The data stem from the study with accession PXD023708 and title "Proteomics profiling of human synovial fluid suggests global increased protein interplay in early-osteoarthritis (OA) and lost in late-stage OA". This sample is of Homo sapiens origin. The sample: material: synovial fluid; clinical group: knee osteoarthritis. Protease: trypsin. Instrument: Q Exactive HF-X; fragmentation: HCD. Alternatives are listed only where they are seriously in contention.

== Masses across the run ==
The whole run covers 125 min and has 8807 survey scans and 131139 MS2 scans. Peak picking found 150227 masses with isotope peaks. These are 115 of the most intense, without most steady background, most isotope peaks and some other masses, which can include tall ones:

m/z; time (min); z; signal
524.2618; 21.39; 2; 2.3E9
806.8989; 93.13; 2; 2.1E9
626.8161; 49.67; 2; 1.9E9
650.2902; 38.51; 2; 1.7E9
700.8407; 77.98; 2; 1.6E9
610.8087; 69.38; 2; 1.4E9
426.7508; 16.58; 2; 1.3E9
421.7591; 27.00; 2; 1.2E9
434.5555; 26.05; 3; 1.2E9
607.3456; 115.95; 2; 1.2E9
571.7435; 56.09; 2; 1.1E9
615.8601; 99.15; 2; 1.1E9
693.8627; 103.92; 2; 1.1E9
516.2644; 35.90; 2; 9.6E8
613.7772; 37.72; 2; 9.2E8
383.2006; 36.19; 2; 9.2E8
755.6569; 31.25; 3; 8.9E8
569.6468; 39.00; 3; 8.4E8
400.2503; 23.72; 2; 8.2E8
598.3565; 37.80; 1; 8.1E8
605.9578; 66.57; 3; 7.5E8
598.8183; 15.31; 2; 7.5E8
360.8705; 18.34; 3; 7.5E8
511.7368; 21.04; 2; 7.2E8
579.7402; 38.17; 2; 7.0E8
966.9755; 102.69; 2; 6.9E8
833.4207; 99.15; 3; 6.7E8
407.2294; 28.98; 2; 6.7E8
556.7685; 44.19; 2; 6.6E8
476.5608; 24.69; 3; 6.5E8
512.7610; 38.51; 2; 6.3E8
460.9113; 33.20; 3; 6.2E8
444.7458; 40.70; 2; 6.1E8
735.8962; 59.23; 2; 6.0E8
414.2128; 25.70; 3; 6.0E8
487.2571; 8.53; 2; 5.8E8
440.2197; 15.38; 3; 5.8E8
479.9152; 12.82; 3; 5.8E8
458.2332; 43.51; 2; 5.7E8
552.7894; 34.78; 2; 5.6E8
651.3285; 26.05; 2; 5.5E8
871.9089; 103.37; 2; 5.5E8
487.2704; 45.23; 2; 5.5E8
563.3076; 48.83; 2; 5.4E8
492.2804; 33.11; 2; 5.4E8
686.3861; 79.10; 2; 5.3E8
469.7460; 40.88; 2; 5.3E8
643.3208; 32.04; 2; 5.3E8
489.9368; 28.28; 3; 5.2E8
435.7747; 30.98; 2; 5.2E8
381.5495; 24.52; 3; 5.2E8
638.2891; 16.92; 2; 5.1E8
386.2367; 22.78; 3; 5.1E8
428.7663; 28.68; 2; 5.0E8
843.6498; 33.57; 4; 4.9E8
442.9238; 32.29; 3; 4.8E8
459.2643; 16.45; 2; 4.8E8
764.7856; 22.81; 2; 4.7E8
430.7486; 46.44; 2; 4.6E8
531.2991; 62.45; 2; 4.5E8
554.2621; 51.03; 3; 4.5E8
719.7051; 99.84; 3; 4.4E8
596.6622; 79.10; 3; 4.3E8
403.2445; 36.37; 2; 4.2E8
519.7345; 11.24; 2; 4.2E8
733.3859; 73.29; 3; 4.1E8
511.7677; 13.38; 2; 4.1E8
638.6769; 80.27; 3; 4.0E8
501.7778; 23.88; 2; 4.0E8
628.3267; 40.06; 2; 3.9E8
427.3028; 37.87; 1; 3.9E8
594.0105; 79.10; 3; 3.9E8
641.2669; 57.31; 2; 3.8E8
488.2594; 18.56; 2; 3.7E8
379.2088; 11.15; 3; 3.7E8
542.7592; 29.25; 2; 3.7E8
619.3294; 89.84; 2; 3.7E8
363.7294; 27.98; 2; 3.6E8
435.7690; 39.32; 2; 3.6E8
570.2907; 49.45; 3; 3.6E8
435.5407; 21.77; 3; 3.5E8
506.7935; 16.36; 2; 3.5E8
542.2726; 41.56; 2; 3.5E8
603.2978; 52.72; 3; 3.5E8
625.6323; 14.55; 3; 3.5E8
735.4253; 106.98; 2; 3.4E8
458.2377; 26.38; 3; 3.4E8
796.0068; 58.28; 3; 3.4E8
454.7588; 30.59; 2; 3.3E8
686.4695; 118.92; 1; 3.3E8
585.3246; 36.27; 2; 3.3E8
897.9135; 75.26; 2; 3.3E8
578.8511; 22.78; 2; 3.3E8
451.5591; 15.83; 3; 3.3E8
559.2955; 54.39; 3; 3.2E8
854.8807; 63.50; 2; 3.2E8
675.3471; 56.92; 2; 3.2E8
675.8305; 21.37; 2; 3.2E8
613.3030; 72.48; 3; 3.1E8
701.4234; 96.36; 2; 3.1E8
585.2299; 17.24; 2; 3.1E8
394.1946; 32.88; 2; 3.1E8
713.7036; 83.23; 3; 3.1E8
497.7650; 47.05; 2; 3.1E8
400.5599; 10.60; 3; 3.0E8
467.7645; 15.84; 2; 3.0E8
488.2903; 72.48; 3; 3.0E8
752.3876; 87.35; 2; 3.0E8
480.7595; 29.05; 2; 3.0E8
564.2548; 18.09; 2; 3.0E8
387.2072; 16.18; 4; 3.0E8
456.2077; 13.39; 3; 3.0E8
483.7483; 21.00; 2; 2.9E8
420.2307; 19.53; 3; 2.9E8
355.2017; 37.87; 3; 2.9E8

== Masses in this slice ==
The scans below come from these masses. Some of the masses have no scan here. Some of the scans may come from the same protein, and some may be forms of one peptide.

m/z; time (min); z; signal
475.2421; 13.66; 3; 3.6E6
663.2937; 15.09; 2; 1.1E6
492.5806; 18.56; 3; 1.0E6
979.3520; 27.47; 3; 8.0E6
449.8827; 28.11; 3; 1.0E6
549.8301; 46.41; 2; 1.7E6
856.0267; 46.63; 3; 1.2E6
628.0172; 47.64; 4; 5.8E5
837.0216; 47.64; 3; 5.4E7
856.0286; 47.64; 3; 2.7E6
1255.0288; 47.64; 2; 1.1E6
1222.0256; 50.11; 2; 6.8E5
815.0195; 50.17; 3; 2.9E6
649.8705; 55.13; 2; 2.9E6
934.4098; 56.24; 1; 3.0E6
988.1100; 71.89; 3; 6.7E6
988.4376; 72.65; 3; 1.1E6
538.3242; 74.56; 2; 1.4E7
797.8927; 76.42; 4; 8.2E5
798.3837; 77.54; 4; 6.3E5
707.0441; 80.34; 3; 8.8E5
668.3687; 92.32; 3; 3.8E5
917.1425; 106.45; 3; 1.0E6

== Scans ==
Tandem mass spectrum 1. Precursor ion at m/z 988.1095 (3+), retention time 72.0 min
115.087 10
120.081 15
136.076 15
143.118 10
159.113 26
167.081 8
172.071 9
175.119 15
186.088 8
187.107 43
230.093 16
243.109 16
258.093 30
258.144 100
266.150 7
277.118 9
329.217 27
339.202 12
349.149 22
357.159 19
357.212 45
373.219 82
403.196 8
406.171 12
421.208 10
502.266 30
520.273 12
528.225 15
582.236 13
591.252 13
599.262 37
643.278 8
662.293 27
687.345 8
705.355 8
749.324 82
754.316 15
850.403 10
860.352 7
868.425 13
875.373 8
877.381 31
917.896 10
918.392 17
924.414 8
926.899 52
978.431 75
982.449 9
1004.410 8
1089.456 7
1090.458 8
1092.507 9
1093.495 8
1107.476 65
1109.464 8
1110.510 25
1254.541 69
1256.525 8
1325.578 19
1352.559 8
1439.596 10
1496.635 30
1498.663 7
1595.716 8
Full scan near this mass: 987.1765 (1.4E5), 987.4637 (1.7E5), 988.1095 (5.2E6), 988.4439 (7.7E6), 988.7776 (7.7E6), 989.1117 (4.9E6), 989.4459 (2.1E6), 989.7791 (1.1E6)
Identified fragments:
y1 +R	175.119
y3 +PT	373.219
y4 +E	502.266
y5 +C[+57.0215]	662.293
y6 +S	749.324
y7 +Q	877.381
y8 +T	978.431
y9 +E	1107.476
y10 +F	1254.541
y11 +A	1325.578
y13 +GN	1496.635
y14 +V	1595.716
y16^2 +PC[+57.0215]	926.899
b2 +SV	187.107
b3 +A	258.144
b4 +V	357.212
b5 +Y	520.273
b7 +GQ	705.355
b8 +Y	868.425
b11 +GGQ	1110.510
y7-NH3	860.352
y9-H2O	1089.456
y16-H2O^2	917.896
y16-NH3^2	918.392
b4-H2O	339.202
b7-H2O	687.345
b8-H2O	850.403
b11-H2O	1092.507
b11-NH3	1093.495
a2	159.113
a4	329.217
GN internal	172.071
GQ internal	186.088
PC[+57.0215]-CO internal	230.093
GGQ internal	243.109
PC[+57.0215] internal	258.093
FE internal	277.118
YGQ internal	349.149
PC[+57.0215]V internal	357.159
GQYG internal	406.171
PC[+57.0215]VGN internal	528.225
PC[+57.0215]VGNA internal	599.262
imm F	120.081
imm Y	136.076
y9-H2O isotope	1090.458
Assignment: SVAVYGQYGGQPC[+57.0215]VGNAFETQSC[+57.0215]EPTR
Match confidence: 99%
From: Complement component C7 (C7, P10643)

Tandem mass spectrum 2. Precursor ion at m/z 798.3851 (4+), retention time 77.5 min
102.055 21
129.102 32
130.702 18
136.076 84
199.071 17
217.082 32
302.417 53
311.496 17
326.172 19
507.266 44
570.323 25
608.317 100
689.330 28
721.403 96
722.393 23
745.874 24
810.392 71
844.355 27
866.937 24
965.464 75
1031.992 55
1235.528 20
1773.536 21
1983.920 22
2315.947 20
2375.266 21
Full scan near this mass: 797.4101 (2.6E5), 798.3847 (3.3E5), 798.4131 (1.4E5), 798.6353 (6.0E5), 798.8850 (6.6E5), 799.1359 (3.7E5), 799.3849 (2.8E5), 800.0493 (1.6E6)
Identified fragments:
y4	507.266
y5 +T	608.317
y6 +L	721.403
y8 +N[+0.9840]E	965.464
b7	844.355
b12^2	689.330
b13^2 +I	745.874
b14^2 +E	810.392
b15^2 +L	866.937
b19^2	1031.992
imm E	102.055
imm Y	136.076
Assignment: RPSC[+57.0215]DIDKPPPNIELTGN[+0.9840]GYN[+0.9840]ELTGQFR
Match confidence: 80%
From: Complement component C7 (C7, P10643), if the peptide is right

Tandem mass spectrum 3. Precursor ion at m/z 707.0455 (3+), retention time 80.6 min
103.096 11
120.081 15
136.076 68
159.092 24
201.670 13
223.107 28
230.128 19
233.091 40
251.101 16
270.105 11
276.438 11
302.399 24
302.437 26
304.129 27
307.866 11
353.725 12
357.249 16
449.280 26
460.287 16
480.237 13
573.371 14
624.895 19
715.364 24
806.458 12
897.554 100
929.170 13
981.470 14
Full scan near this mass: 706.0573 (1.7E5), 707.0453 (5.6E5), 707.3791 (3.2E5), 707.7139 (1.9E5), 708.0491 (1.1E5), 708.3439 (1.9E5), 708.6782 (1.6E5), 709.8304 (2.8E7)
Identified fragments:
y3 +K[+57.0215]QK	460.287
y4 +I	573.371
y7 +PQV	897.554
y7^2	449.280
y14^2	806.458
b2 +YS	251.101
b2-H2O	233.091
b3-H2O	304.129
a2	223.107
imm Y	136.076
imm W	159.092
Assignment: YSAWAESVTNLPQVIK[+57.0215]QK
Match confidence: 35%
From: Complement component C7 (C7, P10643), if the peptide is right

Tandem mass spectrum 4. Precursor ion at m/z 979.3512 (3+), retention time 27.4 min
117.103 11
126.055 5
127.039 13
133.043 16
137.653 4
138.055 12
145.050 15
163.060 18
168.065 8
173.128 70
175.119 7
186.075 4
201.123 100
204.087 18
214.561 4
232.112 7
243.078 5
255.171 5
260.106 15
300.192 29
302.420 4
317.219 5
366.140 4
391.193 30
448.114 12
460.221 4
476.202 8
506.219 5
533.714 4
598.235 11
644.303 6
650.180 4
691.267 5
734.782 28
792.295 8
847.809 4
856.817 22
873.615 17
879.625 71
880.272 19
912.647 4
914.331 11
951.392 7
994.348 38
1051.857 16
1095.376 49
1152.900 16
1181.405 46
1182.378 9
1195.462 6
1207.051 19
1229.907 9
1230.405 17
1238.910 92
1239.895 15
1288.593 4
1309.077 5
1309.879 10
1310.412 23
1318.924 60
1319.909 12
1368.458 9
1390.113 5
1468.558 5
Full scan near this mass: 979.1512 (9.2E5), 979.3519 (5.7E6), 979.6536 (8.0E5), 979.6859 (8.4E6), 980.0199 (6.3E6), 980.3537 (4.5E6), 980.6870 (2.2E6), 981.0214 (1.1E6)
Identified fragments:
y1 +R	175.119
y3 +SE	391.193
y4 +D	506.219
y7 +RC[+57.0215]E	951.392
y7^2	476.202
y8^2 +D	533.714
y9 +E	1195.462
y9^2	598.235
y11^2 +AD	691.267
y12 +S	1468.558
y12^2	734.782
y13^2 +D	792.295
y14^2 +E	856.817
y15^2 +D	914.331
y16^2 +C[+57.0215]	994.348
y17^2 +D	1051.857
y18^2 +S	1095.376
y20^2 +GD	1181.405
y21^2 +N[+0.9840]	1238.910
y22^2 +C[+57.0215]	1318.924
y22^3	879.625
y23^2 +V	1368.458
y23^3	912.647
b2 +SL	201.123
b3 +V	300.192
b4 +C[+57.0215]	460.221
y14-H2O^2	847.809
y21-H2O^2	1229.907
y21-NH3^2	1230.405
y22-NH3^2	1310.412
a2	173.128
VC[+57.0215]-CO internal	232.112
VC[+57.0215] internal	260.106
C[+57.0215]N[+0.9840]GD internal	448.114
imm C(cam)	133.043
Assignment: SLVC[+57.0215]N[+0.9840]GDSDC[+57.0215]DEDSADEDRC[+57.0215]EDSER
Match confidence: 99%
From: Complement component C7 (C7, P10643)

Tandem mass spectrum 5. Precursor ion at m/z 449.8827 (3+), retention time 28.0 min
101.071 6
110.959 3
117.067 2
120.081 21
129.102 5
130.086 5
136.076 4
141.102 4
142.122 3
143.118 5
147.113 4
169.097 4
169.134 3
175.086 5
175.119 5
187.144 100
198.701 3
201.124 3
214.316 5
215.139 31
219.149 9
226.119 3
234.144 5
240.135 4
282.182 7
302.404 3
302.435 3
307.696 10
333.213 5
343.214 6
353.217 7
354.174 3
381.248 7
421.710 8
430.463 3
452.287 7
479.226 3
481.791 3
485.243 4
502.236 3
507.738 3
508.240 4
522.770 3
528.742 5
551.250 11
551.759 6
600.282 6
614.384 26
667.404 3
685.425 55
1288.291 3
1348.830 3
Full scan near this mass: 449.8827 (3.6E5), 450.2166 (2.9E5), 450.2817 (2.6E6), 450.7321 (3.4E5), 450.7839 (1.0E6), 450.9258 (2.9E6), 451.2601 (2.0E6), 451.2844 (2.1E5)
Identified fragments:
y1 +R	175.119
y3 +FY	485.243
y4 +D	600.282
y6^2 +GK[+57.0215]	421.710
y7^2 +D	479.226
y8^2 +G	507.738
y9^2 +S	551.250
a2	219.149
imm F	120.081
imm Y	136.076
y8^2 isotope	508.240
Assignment: VFSGDGK[+57.0215]DFYR
Match confidence: 75%
From: Complement component C7 (C7, P10643), if the peptide is right

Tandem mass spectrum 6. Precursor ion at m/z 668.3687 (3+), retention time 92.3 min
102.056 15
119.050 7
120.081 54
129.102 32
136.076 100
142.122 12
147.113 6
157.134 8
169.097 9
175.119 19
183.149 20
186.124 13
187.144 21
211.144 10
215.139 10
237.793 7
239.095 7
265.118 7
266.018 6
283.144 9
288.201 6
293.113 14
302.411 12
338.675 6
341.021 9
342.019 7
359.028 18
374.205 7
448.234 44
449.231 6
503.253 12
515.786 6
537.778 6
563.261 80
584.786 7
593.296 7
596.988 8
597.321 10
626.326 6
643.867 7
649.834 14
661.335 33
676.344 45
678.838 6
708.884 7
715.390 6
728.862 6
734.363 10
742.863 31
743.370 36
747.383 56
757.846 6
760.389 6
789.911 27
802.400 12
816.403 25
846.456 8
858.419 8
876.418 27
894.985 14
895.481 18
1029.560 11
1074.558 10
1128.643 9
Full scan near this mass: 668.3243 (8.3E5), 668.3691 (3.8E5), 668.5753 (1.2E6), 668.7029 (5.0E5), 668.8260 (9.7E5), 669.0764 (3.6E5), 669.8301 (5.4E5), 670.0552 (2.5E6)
Identified fragments:
y1 +K	147.113
y6	661.335
y7 +V	760.389
y9 +K[+57.0215]E	1074.558
y9^2	537.778
y11^2 +LV	643.867
y13^2 +YE	789.911
y14^2 +L	846.456
y15^2 +P	894.985
y15^3	596.988
b2 +LT	215.139
y1-H2O	129.102
y7-NH3	743.370
a2	187.144
PLY internal	374.205
PLYE internal	503.253
imm E	102.056
imm Y	136.076
y15^3 isotope	597.321
y15^2 isotope	895.481
Assignment: LTPLYELVK[+57.0215]EVPC[+57.0215]ASVK
Match confidence: 65%
Could also be: LTPLYELVKE[+57.0215]VPC[+57.0215]ASVK [10%]
The site of the modification is ambiguous.
From: Complement component C7 (C7, P10643), if the peptide is right

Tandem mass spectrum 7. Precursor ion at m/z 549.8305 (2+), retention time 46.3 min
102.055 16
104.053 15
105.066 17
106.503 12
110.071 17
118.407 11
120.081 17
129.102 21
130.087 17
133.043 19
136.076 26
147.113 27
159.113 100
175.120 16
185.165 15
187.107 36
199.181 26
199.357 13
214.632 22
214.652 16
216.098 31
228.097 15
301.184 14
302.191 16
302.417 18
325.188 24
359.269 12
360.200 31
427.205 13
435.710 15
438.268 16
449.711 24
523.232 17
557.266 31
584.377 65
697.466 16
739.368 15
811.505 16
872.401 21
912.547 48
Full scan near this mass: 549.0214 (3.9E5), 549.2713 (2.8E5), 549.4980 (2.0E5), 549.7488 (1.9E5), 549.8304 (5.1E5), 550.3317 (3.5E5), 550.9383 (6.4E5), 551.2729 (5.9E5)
Identified fragments:
y1 +K	147.113
y3 +VI	359.269
y5 +PQ	584.377
y6 +L	697.466
y7 +N	811.505
y8 +T	912.547
b2 +SV	187.107
y1-H2O	129.102
y1-NH3	130.087
a2	159.113
NLP internal	325.188
LPQV internal	438.268
Assignment: SVTNLPQVIK
Match confidence: 99%
From: Complement component C7 (C7, P10643)

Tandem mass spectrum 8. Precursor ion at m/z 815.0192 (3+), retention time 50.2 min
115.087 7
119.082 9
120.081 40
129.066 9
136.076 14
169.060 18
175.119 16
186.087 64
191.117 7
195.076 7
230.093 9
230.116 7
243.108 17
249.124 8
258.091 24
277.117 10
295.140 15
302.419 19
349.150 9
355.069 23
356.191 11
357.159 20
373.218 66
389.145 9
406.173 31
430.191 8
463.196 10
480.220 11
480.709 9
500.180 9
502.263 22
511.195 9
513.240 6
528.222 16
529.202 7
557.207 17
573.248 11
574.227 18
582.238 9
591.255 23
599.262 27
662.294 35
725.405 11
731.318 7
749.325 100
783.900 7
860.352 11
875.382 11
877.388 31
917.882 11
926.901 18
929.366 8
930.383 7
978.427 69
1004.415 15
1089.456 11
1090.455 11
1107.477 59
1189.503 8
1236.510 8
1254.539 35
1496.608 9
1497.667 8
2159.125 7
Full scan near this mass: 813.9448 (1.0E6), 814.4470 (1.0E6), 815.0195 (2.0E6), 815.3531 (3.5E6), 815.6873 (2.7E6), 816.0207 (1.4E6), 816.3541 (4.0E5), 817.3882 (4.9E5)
Relative to scan 1, this peptide measures about 519.27 Da lighter. The peaks in common include scan 1's y4, y5, y6, y7, y8, y9, y10 and y16^2. Moved by the same mass: that scan's b7 to 186.087 (b2 here), b8 to 349.150 (b3 here).
Identified fragments:
y1 +R	175.119
y3 +PT	373.218
y4 +E	502.263
y5 +C[+57.0215]	662.294
y6 +S	749.325
y7 +Q	877.388
y8 +T	978.427
y9 +E	1107.477
y10 +F	1254.539
y16^2	926.901
b2 +GQ	186.087
b3 +Y	349.150
b4 +G	406.173
b5 +G	463.196
b6 +Q	591.255
b10	1004.415
b12 +NA	1189.503
y3-NH3	356.191
y6-H2O	731.318
y7-NH3	860.352
y7-H2O^2	430.191
y8-H2O^2	480.709
y9-H2O	1089.456
y9-NH3	1090.455
y16-H2O^2	917.882
b2-NH3	169.060
b4-NH3	389.145
b6-H2O	573.248
b6-NH3	574.227
b9-NH3	930.383
GGQ internal	243.108
FE-CO internal	249.124
PC[+57.0215] internal	258.091
FE internal	277.117
PC[+57.0215]V internal	357.159
PC[+57.0215]VGN internal	528.222
PC[+57.0215]VGNA internal	599.262
imm F	120.081
imm Y	136.076
Assignment: GQYGGQPC[+57.0215]VGNAFETQSC[+57.0215]EPTR
Match confidence: 99%
From: Complement component C7 (C7, P10643)

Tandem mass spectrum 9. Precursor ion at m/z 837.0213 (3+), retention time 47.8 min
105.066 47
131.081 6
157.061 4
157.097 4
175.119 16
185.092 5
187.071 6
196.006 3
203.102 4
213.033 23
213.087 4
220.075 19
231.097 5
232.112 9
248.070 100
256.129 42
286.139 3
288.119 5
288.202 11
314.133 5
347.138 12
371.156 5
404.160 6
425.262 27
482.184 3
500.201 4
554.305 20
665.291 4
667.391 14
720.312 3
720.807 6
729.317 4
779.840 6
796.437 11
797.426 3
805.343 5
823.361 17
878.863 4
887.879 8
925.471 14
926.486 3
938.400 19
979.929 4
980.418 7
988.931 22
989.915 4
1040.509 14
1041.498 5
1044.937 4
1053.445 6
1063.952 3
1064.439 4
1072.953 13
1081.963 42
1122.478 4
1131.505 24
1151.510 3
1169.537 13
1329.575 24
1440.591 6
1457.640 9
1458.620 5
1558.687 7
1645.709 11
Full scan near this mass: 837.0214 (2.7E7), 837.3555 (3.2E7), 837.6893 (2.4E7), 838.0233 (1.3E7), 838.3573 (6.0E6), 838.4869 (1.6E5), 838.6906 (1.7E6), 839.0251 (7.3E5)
Identified fragments:
y1 +R	175.119
y2 +L	288.202
y3 +H	425.262
y4 +E	554.305
y5 +L	667.391
y6 +E	796.437
y7 +E	925.471
y8 +D	1040.509
y9 +E	1169.537
y10 +C[+57.0215]	1329.575
y10^2	665.291
y11 +Q	1457.640
y11^2	729.317
y12 +T	1558.687
y12^2	779.840
y13 +S	1645.709
y13^2	823.361
y14^2 +E	887.879
y15^2 +T	938.400
y16^2 +T	988.931
y17^2 +E	1053.445
y18^2 +G	1081.963
y19^2 +V	1131.505
b2 +SC[+57.0215]	248.070
b3 +V	347.138
b4 +G	404.160
y11-NH3	1440.591
y11-H2O^2	720.312
y11-NH3^2	720.807
y14-H2O^2	878.863
y16-H2O^2	979.929
y16-NH3^2	980.418
y17-NH3^2	1044.937
y18-H2O^2	1072.953
y19-H2O^2	1122.478
a2	220.075
VG internal	157.097
TT-H2O internal	185.092
GE internal	187.071
TT internal	203.102
ET-H2O internal	213.087
ET internal	231.097
VGE internal	286.139
GET internal	288.119
Assignment: SC[+57.0215]VGETTESTQC[+57.0215]EDEELEHLR
Match confidence: 99%
From: Complement component C7 (C7, P10643)

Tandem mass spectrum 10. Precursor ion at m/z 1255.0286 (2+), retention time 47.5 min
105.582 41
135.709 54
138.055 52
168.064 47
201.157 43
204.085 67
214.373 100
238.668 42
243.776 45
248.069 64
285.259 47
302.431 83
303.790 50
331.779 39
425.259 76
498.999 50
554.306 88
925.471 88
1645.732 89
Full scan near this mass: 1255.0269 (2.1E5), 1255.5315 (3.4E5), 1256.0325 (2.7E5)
The same neutral mass as scan 9, at another charge and at about the same time. Recurring here: scan 9's b2, y3, y4, y7 and y13.
Identified fragments:
y3 +HLR	425.259
y4 +E	554.306
y7 +EEL	925.471
y13	1645.732
b2 +SC[+57.0215]	248.069
Assignment: SC[+57.0215]VGETTESTQC[+57.0215]EDEELEHLR
Match confidence: 90%
From: Complement component C7 (C7, P10643)

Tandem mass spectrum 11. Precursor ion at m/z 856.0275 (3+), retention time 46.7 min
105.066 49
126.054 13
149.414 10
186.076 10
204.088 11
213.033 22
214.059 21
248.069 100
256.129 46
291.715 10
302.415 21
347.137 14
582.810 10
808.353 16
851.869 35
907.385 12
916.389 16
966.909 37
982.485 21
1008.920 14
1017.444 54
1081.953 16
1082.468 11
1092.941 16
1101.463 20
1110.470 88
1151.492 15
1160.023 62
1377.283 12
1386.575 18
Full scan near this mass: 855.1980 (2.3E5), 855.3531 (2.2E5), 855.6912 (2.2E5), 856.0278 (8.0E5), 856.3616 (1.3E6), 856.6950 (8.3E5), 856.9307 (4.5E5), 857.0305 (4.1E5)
Identified fragments:
y7	982.485
y10 +C[+57.0215]ED	1386.575
y12^2 +TQ	808.353
y13^2 +S	851.869
y14^2 +E	916.389
y15^2 +T	966.909
y16^2 +T	1017.444
y17^2 +E	1081.953
y18^2 +G	1110.470
y19^2 +V	1160.023
b2 +SC[+57.0215]	248.069
b3 +V	347.137
y14-H2O^2	907.385
y16-NH3^2	1008.920
y18-H2O^2	1101.463
y19-NH3^2	1151.492
Assignment: SC[+57.0215]VGETTESTQC[+57.0215]EDEELEH[+57.0215]LR
Match confidence: 50%
Could also be: SC[+57.0215]VGETTESTQC[+57.0215]EDE[+57.0215]ELEHLR [10%]; SC[+57.0215]VGETTESTQC[+57.0215]EDEE[+57.0215]LEHLR [10%]; SC[+57.0215]VGETTESTQC[+57.0215]EDEELE[+57.0215]HLR [10%]
The site of the modification is ambiguous.
From: Complement component C7 (C7, P10643), if the peptide is right

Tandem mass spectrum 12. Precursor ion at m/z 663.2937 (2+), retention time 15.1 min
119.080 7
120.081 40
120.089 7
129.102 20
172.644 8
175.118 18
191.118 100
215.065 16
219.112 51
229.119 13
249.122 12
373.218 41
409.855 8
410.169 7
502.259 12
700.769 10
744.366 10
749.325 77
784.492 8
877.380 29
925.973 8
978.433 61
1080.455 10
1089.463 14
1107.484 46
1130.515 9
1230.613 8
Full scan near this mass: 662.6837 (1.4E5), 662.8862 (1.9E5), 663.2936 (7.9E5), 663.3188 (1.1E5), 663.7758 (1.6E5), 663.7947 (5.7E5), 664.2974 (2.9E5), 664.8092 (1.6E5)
Compared with scan 8, this peptide measures about 1117.46 Da lighter. Shared peaks include scan 8's y1, y3, y4, y6, y7, y8 and y9.
Identified fragments:
y1 +R	175.118
y3 +PT	373.218
y4 +E	502.259
y6 +SC[+57.0215]	749.325
y7 +Q	877.380
y8 +T	978.433
y9 +E	1107.484
b2 +AF	219.112
y9-H2O	1089.463
a2	191.118
imm F	120.081
Assignment: AFETQSC[+57.0215]EPTR
Match confidence: 99%
From: Complement component C7 (C7, P10643)

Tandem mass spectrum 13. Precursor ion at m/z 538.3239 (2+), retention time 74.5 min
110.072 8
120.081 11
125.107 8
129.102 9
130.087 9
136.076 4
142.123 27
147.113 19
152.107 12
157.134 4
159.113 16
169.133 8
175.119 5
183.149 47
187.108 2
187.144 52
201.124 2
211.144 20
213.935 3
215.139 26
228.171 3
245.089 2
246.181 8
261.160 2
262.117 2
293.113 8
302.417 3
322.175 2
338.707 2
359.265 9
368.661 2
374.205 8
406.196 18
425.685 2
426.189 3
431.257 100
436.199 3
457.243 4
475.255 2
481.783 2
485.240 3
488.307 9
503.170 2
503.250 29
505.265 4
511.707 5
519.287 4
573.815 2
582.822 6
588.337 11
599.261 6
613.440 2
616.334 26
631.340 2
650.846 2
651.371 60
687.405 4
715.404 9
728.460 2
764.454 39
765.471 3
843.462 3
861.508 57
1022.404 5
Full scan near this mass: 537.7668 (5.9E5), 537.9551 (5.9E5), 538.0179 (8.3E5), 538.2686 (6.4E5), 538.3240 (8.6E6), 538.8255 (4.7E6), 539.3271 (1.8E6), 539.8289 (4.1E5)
Identified fragments:
y1 +K	147.113
y2 +V	246.181
y3 +L	359.265
y4 +E	488.307
y5 +Y	651.371
y6 +L	764.454
y7 +P	861.508
y7^2	431.257
y8^2 +T	481.783
b2 +LT	215.139
b5 +PLY	588.337
y1-H2O	129.102
y1-NH3	130.087
y2-H2O	228.171
a2	187.144
PL-CO internal	183.149
PL internal	211.144
YE internal	293.113
PLY internal	374.205
LYE internal	406.196
TPLY internal	475.255
PLYE internal	503.250
YELV internal	505.265
PLYEL internal	616.334
PLYELV internal	715.404
imm Y	136.076
Assignment: LTPLYELVK
Match confidence: 99%
From: Complement component C7 (C7, P10643)

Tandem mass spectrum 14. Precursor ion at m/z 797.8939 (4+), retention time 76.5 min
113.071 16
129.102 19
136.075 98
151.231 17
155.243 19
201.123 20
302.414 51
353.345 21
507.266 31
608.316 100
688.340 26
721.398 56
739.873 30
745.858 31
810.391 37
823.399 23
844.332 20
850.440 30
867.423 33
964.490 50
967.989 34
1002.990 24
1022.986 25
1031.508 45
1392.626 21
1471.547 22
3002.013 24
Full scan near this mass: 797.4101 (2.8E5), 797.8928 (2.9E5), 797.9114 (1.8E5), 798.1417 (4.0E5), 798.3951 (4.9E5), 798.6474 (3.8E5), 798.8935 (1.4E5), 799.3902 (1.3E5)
Identified fragments:
y4	507.266
y5 +T	608.316
y6 +L	721.398
y7 +E	850.440
y8 +N	964.490
b14^2	810.391
b18^2	1002.990
b19^2 +G	1031.508
b22^3 +YNE	823.399
b19-NH3^2	1022.986
imm Y	136.075
Assignment: RPSC[+57.0215]DIDKPPPNIELTGNGYNELTGQFR
Match confidence: 90%
From: Complement component C7 (C7, P10643)

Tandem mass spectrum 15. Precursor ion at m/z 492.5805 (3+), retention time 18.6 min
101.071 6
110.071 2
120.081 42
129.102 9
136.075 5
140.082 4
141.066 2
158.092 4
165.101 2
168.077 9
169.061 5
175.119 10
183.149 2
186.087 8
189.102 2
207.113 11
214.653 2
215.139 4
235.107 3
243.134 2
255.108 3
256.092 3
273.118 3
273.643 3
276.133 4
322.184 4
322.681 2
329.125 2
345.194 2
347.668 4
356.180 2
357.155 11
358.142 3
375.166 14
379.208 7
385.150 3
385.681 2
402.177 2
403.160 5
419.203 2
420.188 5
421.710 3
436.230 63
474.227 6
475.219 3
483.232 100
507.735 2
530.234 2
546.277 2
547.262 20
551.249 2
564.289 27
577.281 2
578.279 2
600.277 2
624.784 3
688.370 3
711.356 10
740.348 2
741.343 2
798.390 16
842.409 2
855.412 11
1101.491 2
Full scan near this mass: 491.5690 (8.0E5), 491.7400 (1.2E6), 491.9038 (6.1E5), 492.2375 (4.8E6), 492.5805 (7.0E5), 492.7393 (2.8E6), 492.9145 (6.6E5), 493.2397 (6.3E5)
Identified fragments:
y1 +R	175.119
y4 +DFY	600.277
y6 +GK[+57.0215]	842.409
y6^2	421.710
y8^2 +GD	507.735
y9 +S	1101.491
y9^2	551.249
y10^2 +F	624.784
y1-NH3	158.092
imm F	120.081
imm Y	136.075
Assignment: KVFSGDGK[+57.0215]DFYR
Match confidence: 70%
From: Complement component C7 (C7, P10643), if the peptide is right

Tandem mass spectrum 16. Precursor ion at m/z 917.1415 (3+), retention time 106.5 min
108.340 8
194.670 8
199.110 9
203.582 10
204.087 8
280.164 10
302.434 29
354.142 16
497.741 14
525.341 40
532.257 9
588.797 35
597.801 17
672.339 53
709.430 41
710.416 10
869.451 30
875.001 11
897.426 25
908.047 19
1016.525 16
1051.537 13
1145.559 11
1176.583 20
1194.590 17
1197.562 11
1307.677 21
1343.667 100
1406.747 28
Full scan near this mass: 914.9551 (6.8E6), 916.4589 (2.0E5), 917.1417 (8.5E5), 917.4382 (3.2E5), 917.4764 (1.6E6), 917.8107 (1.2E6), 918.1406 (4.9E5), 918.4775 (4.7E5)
Identified fragments:
y5	525.341
y7 +PS	709.430
y8 +C[+57.0215]	869.451
y9 +F	1016.525
y10 +E	1145.559
y12 +PT	1343.667
y12^2	672.339
b7	897.426
b8^2 +P	497.741
b10 +LS	1194.590
b10^2	597.801
b11 +L	1307.677
b12 +V	1406.747
b10-H2O	1176.583
b10-H2O^2	588.797
Assignment: LLEPHC[+57.0215]FPLSLVPTEFC[+57.0215]PSPPALK
Match confidence: 90%
From: Complement component C7 (C7, P10643)

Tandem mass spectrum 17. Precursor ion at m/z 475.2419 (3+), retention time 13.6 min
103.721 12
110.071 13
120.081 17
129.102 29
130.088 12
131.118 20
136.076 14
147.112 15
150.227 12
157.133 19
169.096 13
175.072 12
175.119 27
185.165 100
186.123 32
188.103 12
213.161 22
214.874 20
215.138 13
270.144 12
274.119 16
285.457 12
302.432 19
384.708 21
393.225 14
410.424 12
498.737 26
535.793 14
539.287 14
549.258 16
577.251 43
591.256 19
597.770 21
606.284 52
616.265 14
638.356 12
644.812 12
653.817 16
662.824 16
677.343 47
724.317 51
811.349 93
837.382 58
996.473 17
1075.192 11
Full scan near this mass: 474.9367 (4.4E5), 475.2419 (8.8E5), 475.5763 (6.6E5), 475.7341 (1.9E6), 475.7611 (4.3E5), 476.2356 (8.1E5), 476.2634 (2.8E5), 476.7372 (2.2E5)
Identified fragments:
y1 +R	175.119
y5	577.251
y6 +F	724.317
y7 +S	811.349
y8 +K[+57.0215]	996.473
y8^2	498.737
y9^2 +T	549.258
y10^2 +N	606.284
y11^2 +I	662.824
b2 +VI	213.161
y10-NH3^2	597.770
y11-H2O^2	653.817
a2	185.165
imm F	120.081
Assignment: VINTK[+57.0215]SFGGQC[+57.0215]R
Match confidence: 90%
From: Complement component C7 (C7, P10643)

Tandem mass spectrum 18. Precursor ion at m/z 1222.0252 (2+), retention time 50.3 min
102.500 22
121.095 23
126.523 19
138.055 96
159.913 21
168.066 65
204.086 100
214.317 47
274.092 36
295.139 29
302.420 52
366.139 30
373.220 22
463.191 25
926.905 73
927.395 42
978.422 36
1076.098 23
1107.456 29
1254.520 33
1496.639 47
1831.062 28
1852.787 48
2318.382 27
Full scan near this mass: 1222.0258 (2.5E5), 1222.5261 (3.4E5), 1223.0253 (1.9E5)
The same neutral mass as scan 8, at another charge and at about the same time. Recurring here: scan 8's b5, y3, y8, y9, y10 and y16^2.
Identified fragments:
y3 +PTR	373.220
y8	978.422
y9 +E	1107.456
y10 +F	1254.520
y13 +GNA	1496.639
y16 +PC[+57.0215]V	1852.787
y16^2	926.905
b5	463.191
Assignment: GQYGGQPC[+57.0215]VGNAFETQSC[+57.0215]EPTR
Match confidence: 90%
From: Complement component C7 (C7, P10643)

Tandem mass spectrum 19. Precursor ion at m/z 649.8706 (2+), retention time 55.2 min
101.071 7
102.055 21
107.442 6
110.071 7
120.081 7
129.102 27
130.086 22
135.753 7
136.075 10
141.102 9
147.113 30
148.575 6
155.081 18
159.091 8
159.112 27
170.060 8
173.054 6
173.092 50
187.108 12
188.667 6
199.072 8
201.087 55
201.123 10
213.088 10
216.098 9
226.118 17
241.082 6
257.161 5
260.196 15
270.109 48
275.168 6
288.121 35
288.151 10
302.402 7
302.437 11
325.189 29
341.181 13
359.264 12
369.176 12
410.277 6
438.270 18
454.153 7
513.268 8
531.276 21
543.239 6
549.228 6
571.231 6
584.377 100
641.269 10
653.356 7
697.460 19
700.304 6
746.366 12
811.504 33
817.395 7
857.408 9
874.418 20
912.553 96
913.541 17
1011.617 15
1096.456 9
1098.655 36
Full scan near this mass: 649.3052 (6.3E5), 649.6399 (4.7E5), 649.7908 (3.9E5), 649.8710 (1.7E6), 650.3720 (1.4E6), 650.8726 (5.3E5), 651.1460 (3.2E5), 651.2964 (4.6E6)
Compared with scan 7, this peptide measures about 200.08 Da heavier. Shared peaks include scan 7's y1, y3, y5, y6, y7 and y8.
Identified fragments:
y1 +K	147.113
y2 +I	260.196
y3 +V	359.264
y5 +PQ	584.377
y6 +L	697.460
y7 +N	811.504
y8 +T	912.553
y9 +V	1011.617
y10 +S	1098.655
b2 +AE	201.087
b3 +S	288.121
y1-H2O	129.102
y1-NH3	130.086
b3-H2O	270.109
b4-H2O	369.176
a2	173.092
SV-CO internal	159.112
SV internal	187.108
VT internal	201.123
TN internal	216.098
PQ internal	226.118
NLP internal	325.189
LPQV internal	438.270
imm Q	101.071
imm E	102.055
Assignment: AESVTNLPQVIK
Match confidence: 99%
From: Complement component C7 (C7, P10643)

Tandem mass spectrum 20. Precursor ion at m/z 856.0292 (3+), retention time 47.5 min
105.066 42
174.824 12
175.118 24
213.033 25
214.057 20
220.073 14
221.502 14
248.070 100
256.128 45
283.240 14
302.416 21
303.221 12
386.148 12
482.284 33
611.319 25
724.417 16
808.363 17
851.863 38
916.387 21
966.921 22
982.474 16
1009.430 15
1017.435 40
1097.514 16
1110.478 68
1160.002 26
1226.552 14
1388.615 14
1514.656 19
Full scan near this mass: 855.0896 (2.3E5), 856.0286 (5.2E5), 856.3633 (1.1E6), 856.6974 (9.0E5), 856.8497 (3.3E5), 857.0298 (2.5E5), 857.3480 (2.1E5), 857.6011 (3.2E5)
Compared with scan 10, this peptide measures about 57.02 Da heavier. The peaks in common include scan 10's b2. Shifted by that mass: that scan's y3 to 482.284, y4 to 611.319.
Identified fragments:
y1 +R	175.118
y3 +H[+57.0215]L	482.284
y4 +E	611.319
y5 +L	724.417
y8 +DEE	1097.514
y9 +E	1226.552
y11 +QC[+57.0215]	1514.656
y12^2 +T	808.363
y13^2 +S	851.863
y14^2 +E	916.387
y15^2 +T	966.921
y16^2 +T	1017.435
y18^2 +GE	1110.478
y19^2 +V	1160.002
b2 +SC[+57.0215]	248.070
b4-H2O	386.148
a2	220.073
Assignment: SC[+57.0215]VGETTESTQC[+57.0215]EDEELEH[+57.0215]LR
Match confidence: 70%
From: Complement component C7 (C7, P10643), if the peptide is right

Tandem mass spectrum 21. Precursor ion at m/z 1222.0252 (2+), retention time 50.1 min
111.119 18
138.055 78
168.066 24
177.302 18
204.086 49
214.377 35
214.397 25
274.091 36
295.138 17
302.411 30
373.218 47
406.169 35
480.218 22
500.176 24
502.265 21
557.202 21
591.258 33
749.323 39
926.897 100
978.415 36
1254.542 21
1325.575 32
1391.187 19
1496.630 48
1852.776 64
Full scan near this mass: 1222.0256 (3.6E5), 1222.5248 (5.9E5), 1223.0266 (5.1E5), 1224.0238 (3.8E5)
Same precursor as scan 18 and at about the same time. The peaks in common include that scan's y3, y8, y10, y13, y16 and y16^2.
Identified fragments:
y3 +PTR	373.218
y4 +E	502.265
y6 +SC[+57.0215]	749.323
y8 +TQ	978.415
y10 +FE	1254.542
y11 +A	1325.575
y13 +GN	1496.630
y16 +PC[+57.0215]V	1852.776
y16^2	926.897
b4	406.169
b6 +GQ	591.258
Assignment: GQYGGQPC[+57.0215]VGNAFETQSC[+57.0215]EPTR
Match confidence: 90%
From: Complement component C7 (C7, P10643)

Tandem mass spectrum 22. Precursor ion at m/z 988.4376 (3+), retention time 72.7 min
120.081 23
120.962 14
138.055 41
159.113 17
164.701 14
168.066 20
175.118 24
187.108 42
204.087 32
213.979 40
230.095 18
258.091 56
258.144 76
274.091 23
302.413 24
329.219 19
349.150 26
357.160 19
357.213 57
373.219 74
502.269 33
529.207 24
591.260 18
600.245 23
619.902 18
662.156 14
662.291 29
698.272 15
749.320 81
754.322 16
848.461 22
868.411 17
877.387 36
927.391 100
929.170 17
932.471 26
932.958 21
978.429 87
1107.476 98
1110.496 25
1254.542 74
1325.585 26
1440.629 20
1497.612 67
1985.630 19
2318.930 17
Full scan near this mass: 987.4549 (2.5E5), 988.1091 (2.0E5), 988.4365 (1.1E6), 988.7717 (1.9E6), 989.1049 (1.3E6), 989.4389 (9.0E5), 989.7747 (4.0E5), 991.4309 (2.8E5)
Compared with scan 1, the neutral mass is about 0.98 Da heavier. The peaks in common include scan 1's y4, y5, y6, y7, y8, y9, y10 and y11. Shifted by that mass, divided by the ion's charge: scan 1's y13 to 1497.612, y16^2 to 927.391.
Identified fragments:
y1 +R	175.118
y3 +PT	373.219
y4 +E	502.269
y5 +C[+57.0215]	662.291
y6 +S	749.320
y7 +Q	877.387
y8 +T	978.429
y9 +E	1107.476
y10 +F	1254.542
y11 +A	1325.585
y12 +N[+0.9840]	1440.629
y13 +G	1497.612
y16^2 +PC[+57.0215]V	927.391
b2 +SV	187.108
b3 +A	258.144
b4 +V	357.213
b8	868.411
a2	159.113
a4	329.219
PC[+57.0215]-CO internal	230.095
PC[+57.0215] internal	258.091
YGQ internal	349.150
PC[+57.0215]V internal	357.160
PC[+57.0215]VGN[+0.9840] internal	529.207
PC[+57.0215]VGN[+0.9840]A internal	600.245
imm F	120.081
Assignment: SVAVYGQYGGQPC[+57.0215]VGN[+0.9840]AFETQSC[+57.0215]EPTR
Match confidence: 95%
From: Complement component C7 (C7, P10643)

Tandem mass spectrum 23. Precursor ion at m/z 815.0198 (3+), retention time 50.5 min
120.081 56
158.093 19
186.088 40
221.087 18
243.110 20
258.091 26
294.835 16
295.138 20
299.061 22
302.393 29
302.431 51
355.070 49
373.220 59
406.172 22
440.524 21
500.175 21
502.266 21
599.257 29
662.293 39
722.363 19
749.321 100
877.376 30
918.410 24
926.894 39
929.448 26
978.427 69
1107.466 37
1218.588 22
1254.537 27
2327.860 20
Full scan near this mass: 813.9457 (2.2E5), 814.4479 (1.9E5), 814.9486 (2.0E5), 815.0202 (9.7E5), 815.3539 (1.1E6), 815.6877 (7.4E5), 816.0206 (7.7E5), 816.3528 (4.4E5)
The same neutral mass as scan 18, at another charge and at about the same time. Shared peaks include that scan's y3, y8, y9, y10 and y16^2.
Identified fragments:
y3 +PTR	373.220
y4 +E	502.266
y5 +C[+57.0215]	662.293
y6 +S	749.321
y7 +Q	877.376
y8 +T	978.427
y9 +E	1107.466
y10 +F	1254.537
y16^2	926.894
b2 +GQ	186.088
b4 +YG	406.172
a2	158.093
GGQ internal	243.110
PC[+57.0215] internal	258.091
PC[+57.0215]VGNA internal	599.257
imm F	120.081
Assignment: GQYGGQPC[+57.0215]VGNAFETQSC[+57.0215]EPTR
Match confidence: 99%
From: Complement component C7 (C7, P10643)

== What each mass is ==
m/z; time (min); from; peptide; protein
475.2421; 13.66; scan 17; VINTK[+57.0215]SFGGQC[+57.0215]R; C7
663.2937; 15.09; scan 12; AFETQSC[+57.0215]EPTR; C7
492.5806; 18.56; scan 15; KVFSGDGK[+57.0215]DFYR (uncertain); C7, if the peptide is right
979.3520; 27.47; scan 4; SLVC[+57.0215]N[+0.9840]GDSDC[+57.0215]DEDSADEDRC[+57.0215]EDSER; C7
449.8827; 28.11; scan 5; VFSGDGK[+57.0215]DFYR (uncertain); C7, if the peptide is right
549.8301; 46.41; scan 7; SVTNLPQVIK; C7
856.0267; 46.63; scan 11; SC[+57.0215]VGETTESTQC[+57.0215]EDEELEH[+57.0215]LR (only a guess); C7, if the peptide is right
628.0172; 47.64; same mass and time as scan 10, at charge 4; SC[+57.0215]VGETTESTQC[+57.0215]EDEELEHLR; C7
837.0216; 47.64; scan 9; SC[+57.0215]VGETTESTQC[+57.0215]EDEELEHLR; C7
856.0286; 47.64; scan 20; SC[+57.0215]VGETTESTQC[+57.0215]EDEELEH[+57.0215]LR (uncertain); C7, if the peptide is right
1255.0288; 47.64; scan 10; SC[+57.0215]VGETTESTQC[+57.0215]EDEELEHLR; C7
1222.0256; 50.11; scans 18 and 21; GQYGGQPC[+57.0215]VGNAFETQSC[+57.0215]EPTR; C7
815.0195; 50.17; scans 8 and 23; GQYGGQPC[+57.0215]VGNAFETQSC[+57.0215]EPTR; C7
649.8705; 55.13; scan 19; AESVTNLPQVIK; C7
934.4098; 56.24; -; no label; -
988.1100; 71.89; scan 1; SVAVYGQYGGQPC[+57.0215]VGNAFETQSC[+57.0215]EPTR; C7
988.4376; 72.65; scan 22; SVAVYGQYGGQPC[+57.0215]VGN[+0.9840]AFETQSC[+57.0215]EPTR; C7
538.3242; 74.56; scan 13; LTPLYELVK; C7
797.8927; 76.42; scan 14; RPSC[+57.0215]DIDKPPPNIELTGNGYNELTGQFR; C7
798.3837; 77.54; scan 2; RPSC[+57.0215]DIDKPPPNIELTGN[+0.9840]GYN[+0.9840]ELTGQFR (uncertain); C7, if the peptide is right
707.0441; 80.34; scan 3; YSAWAESVTNLPQVIK[+57.0215]QK (only a guess); C7, if the peptide is right
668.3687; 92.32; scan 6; LTPLYELVK[+57.0215]EVPC[+57.0215]ASVK (uncertain); C7, if the peptide is right
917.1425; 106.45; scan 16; LLEPHC[+57.0215]FPLSLVPTEFC[+57.0215]PSPPALK; C7

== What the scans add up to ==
- Scans 1, 4, 7, 8, 9, 10, 12, 13, 14, 16, 17, 18, 19, 21, 22 and 23: 11 peptides of Complement component C7 (C7, P10643). These scans cover residues 51-77, 100-152, 155-166, 407-418, 421-429 and 534-578 of its 843 residues. Scans 2, 3, 5, 6, 11, 15 and 20 may belong here too.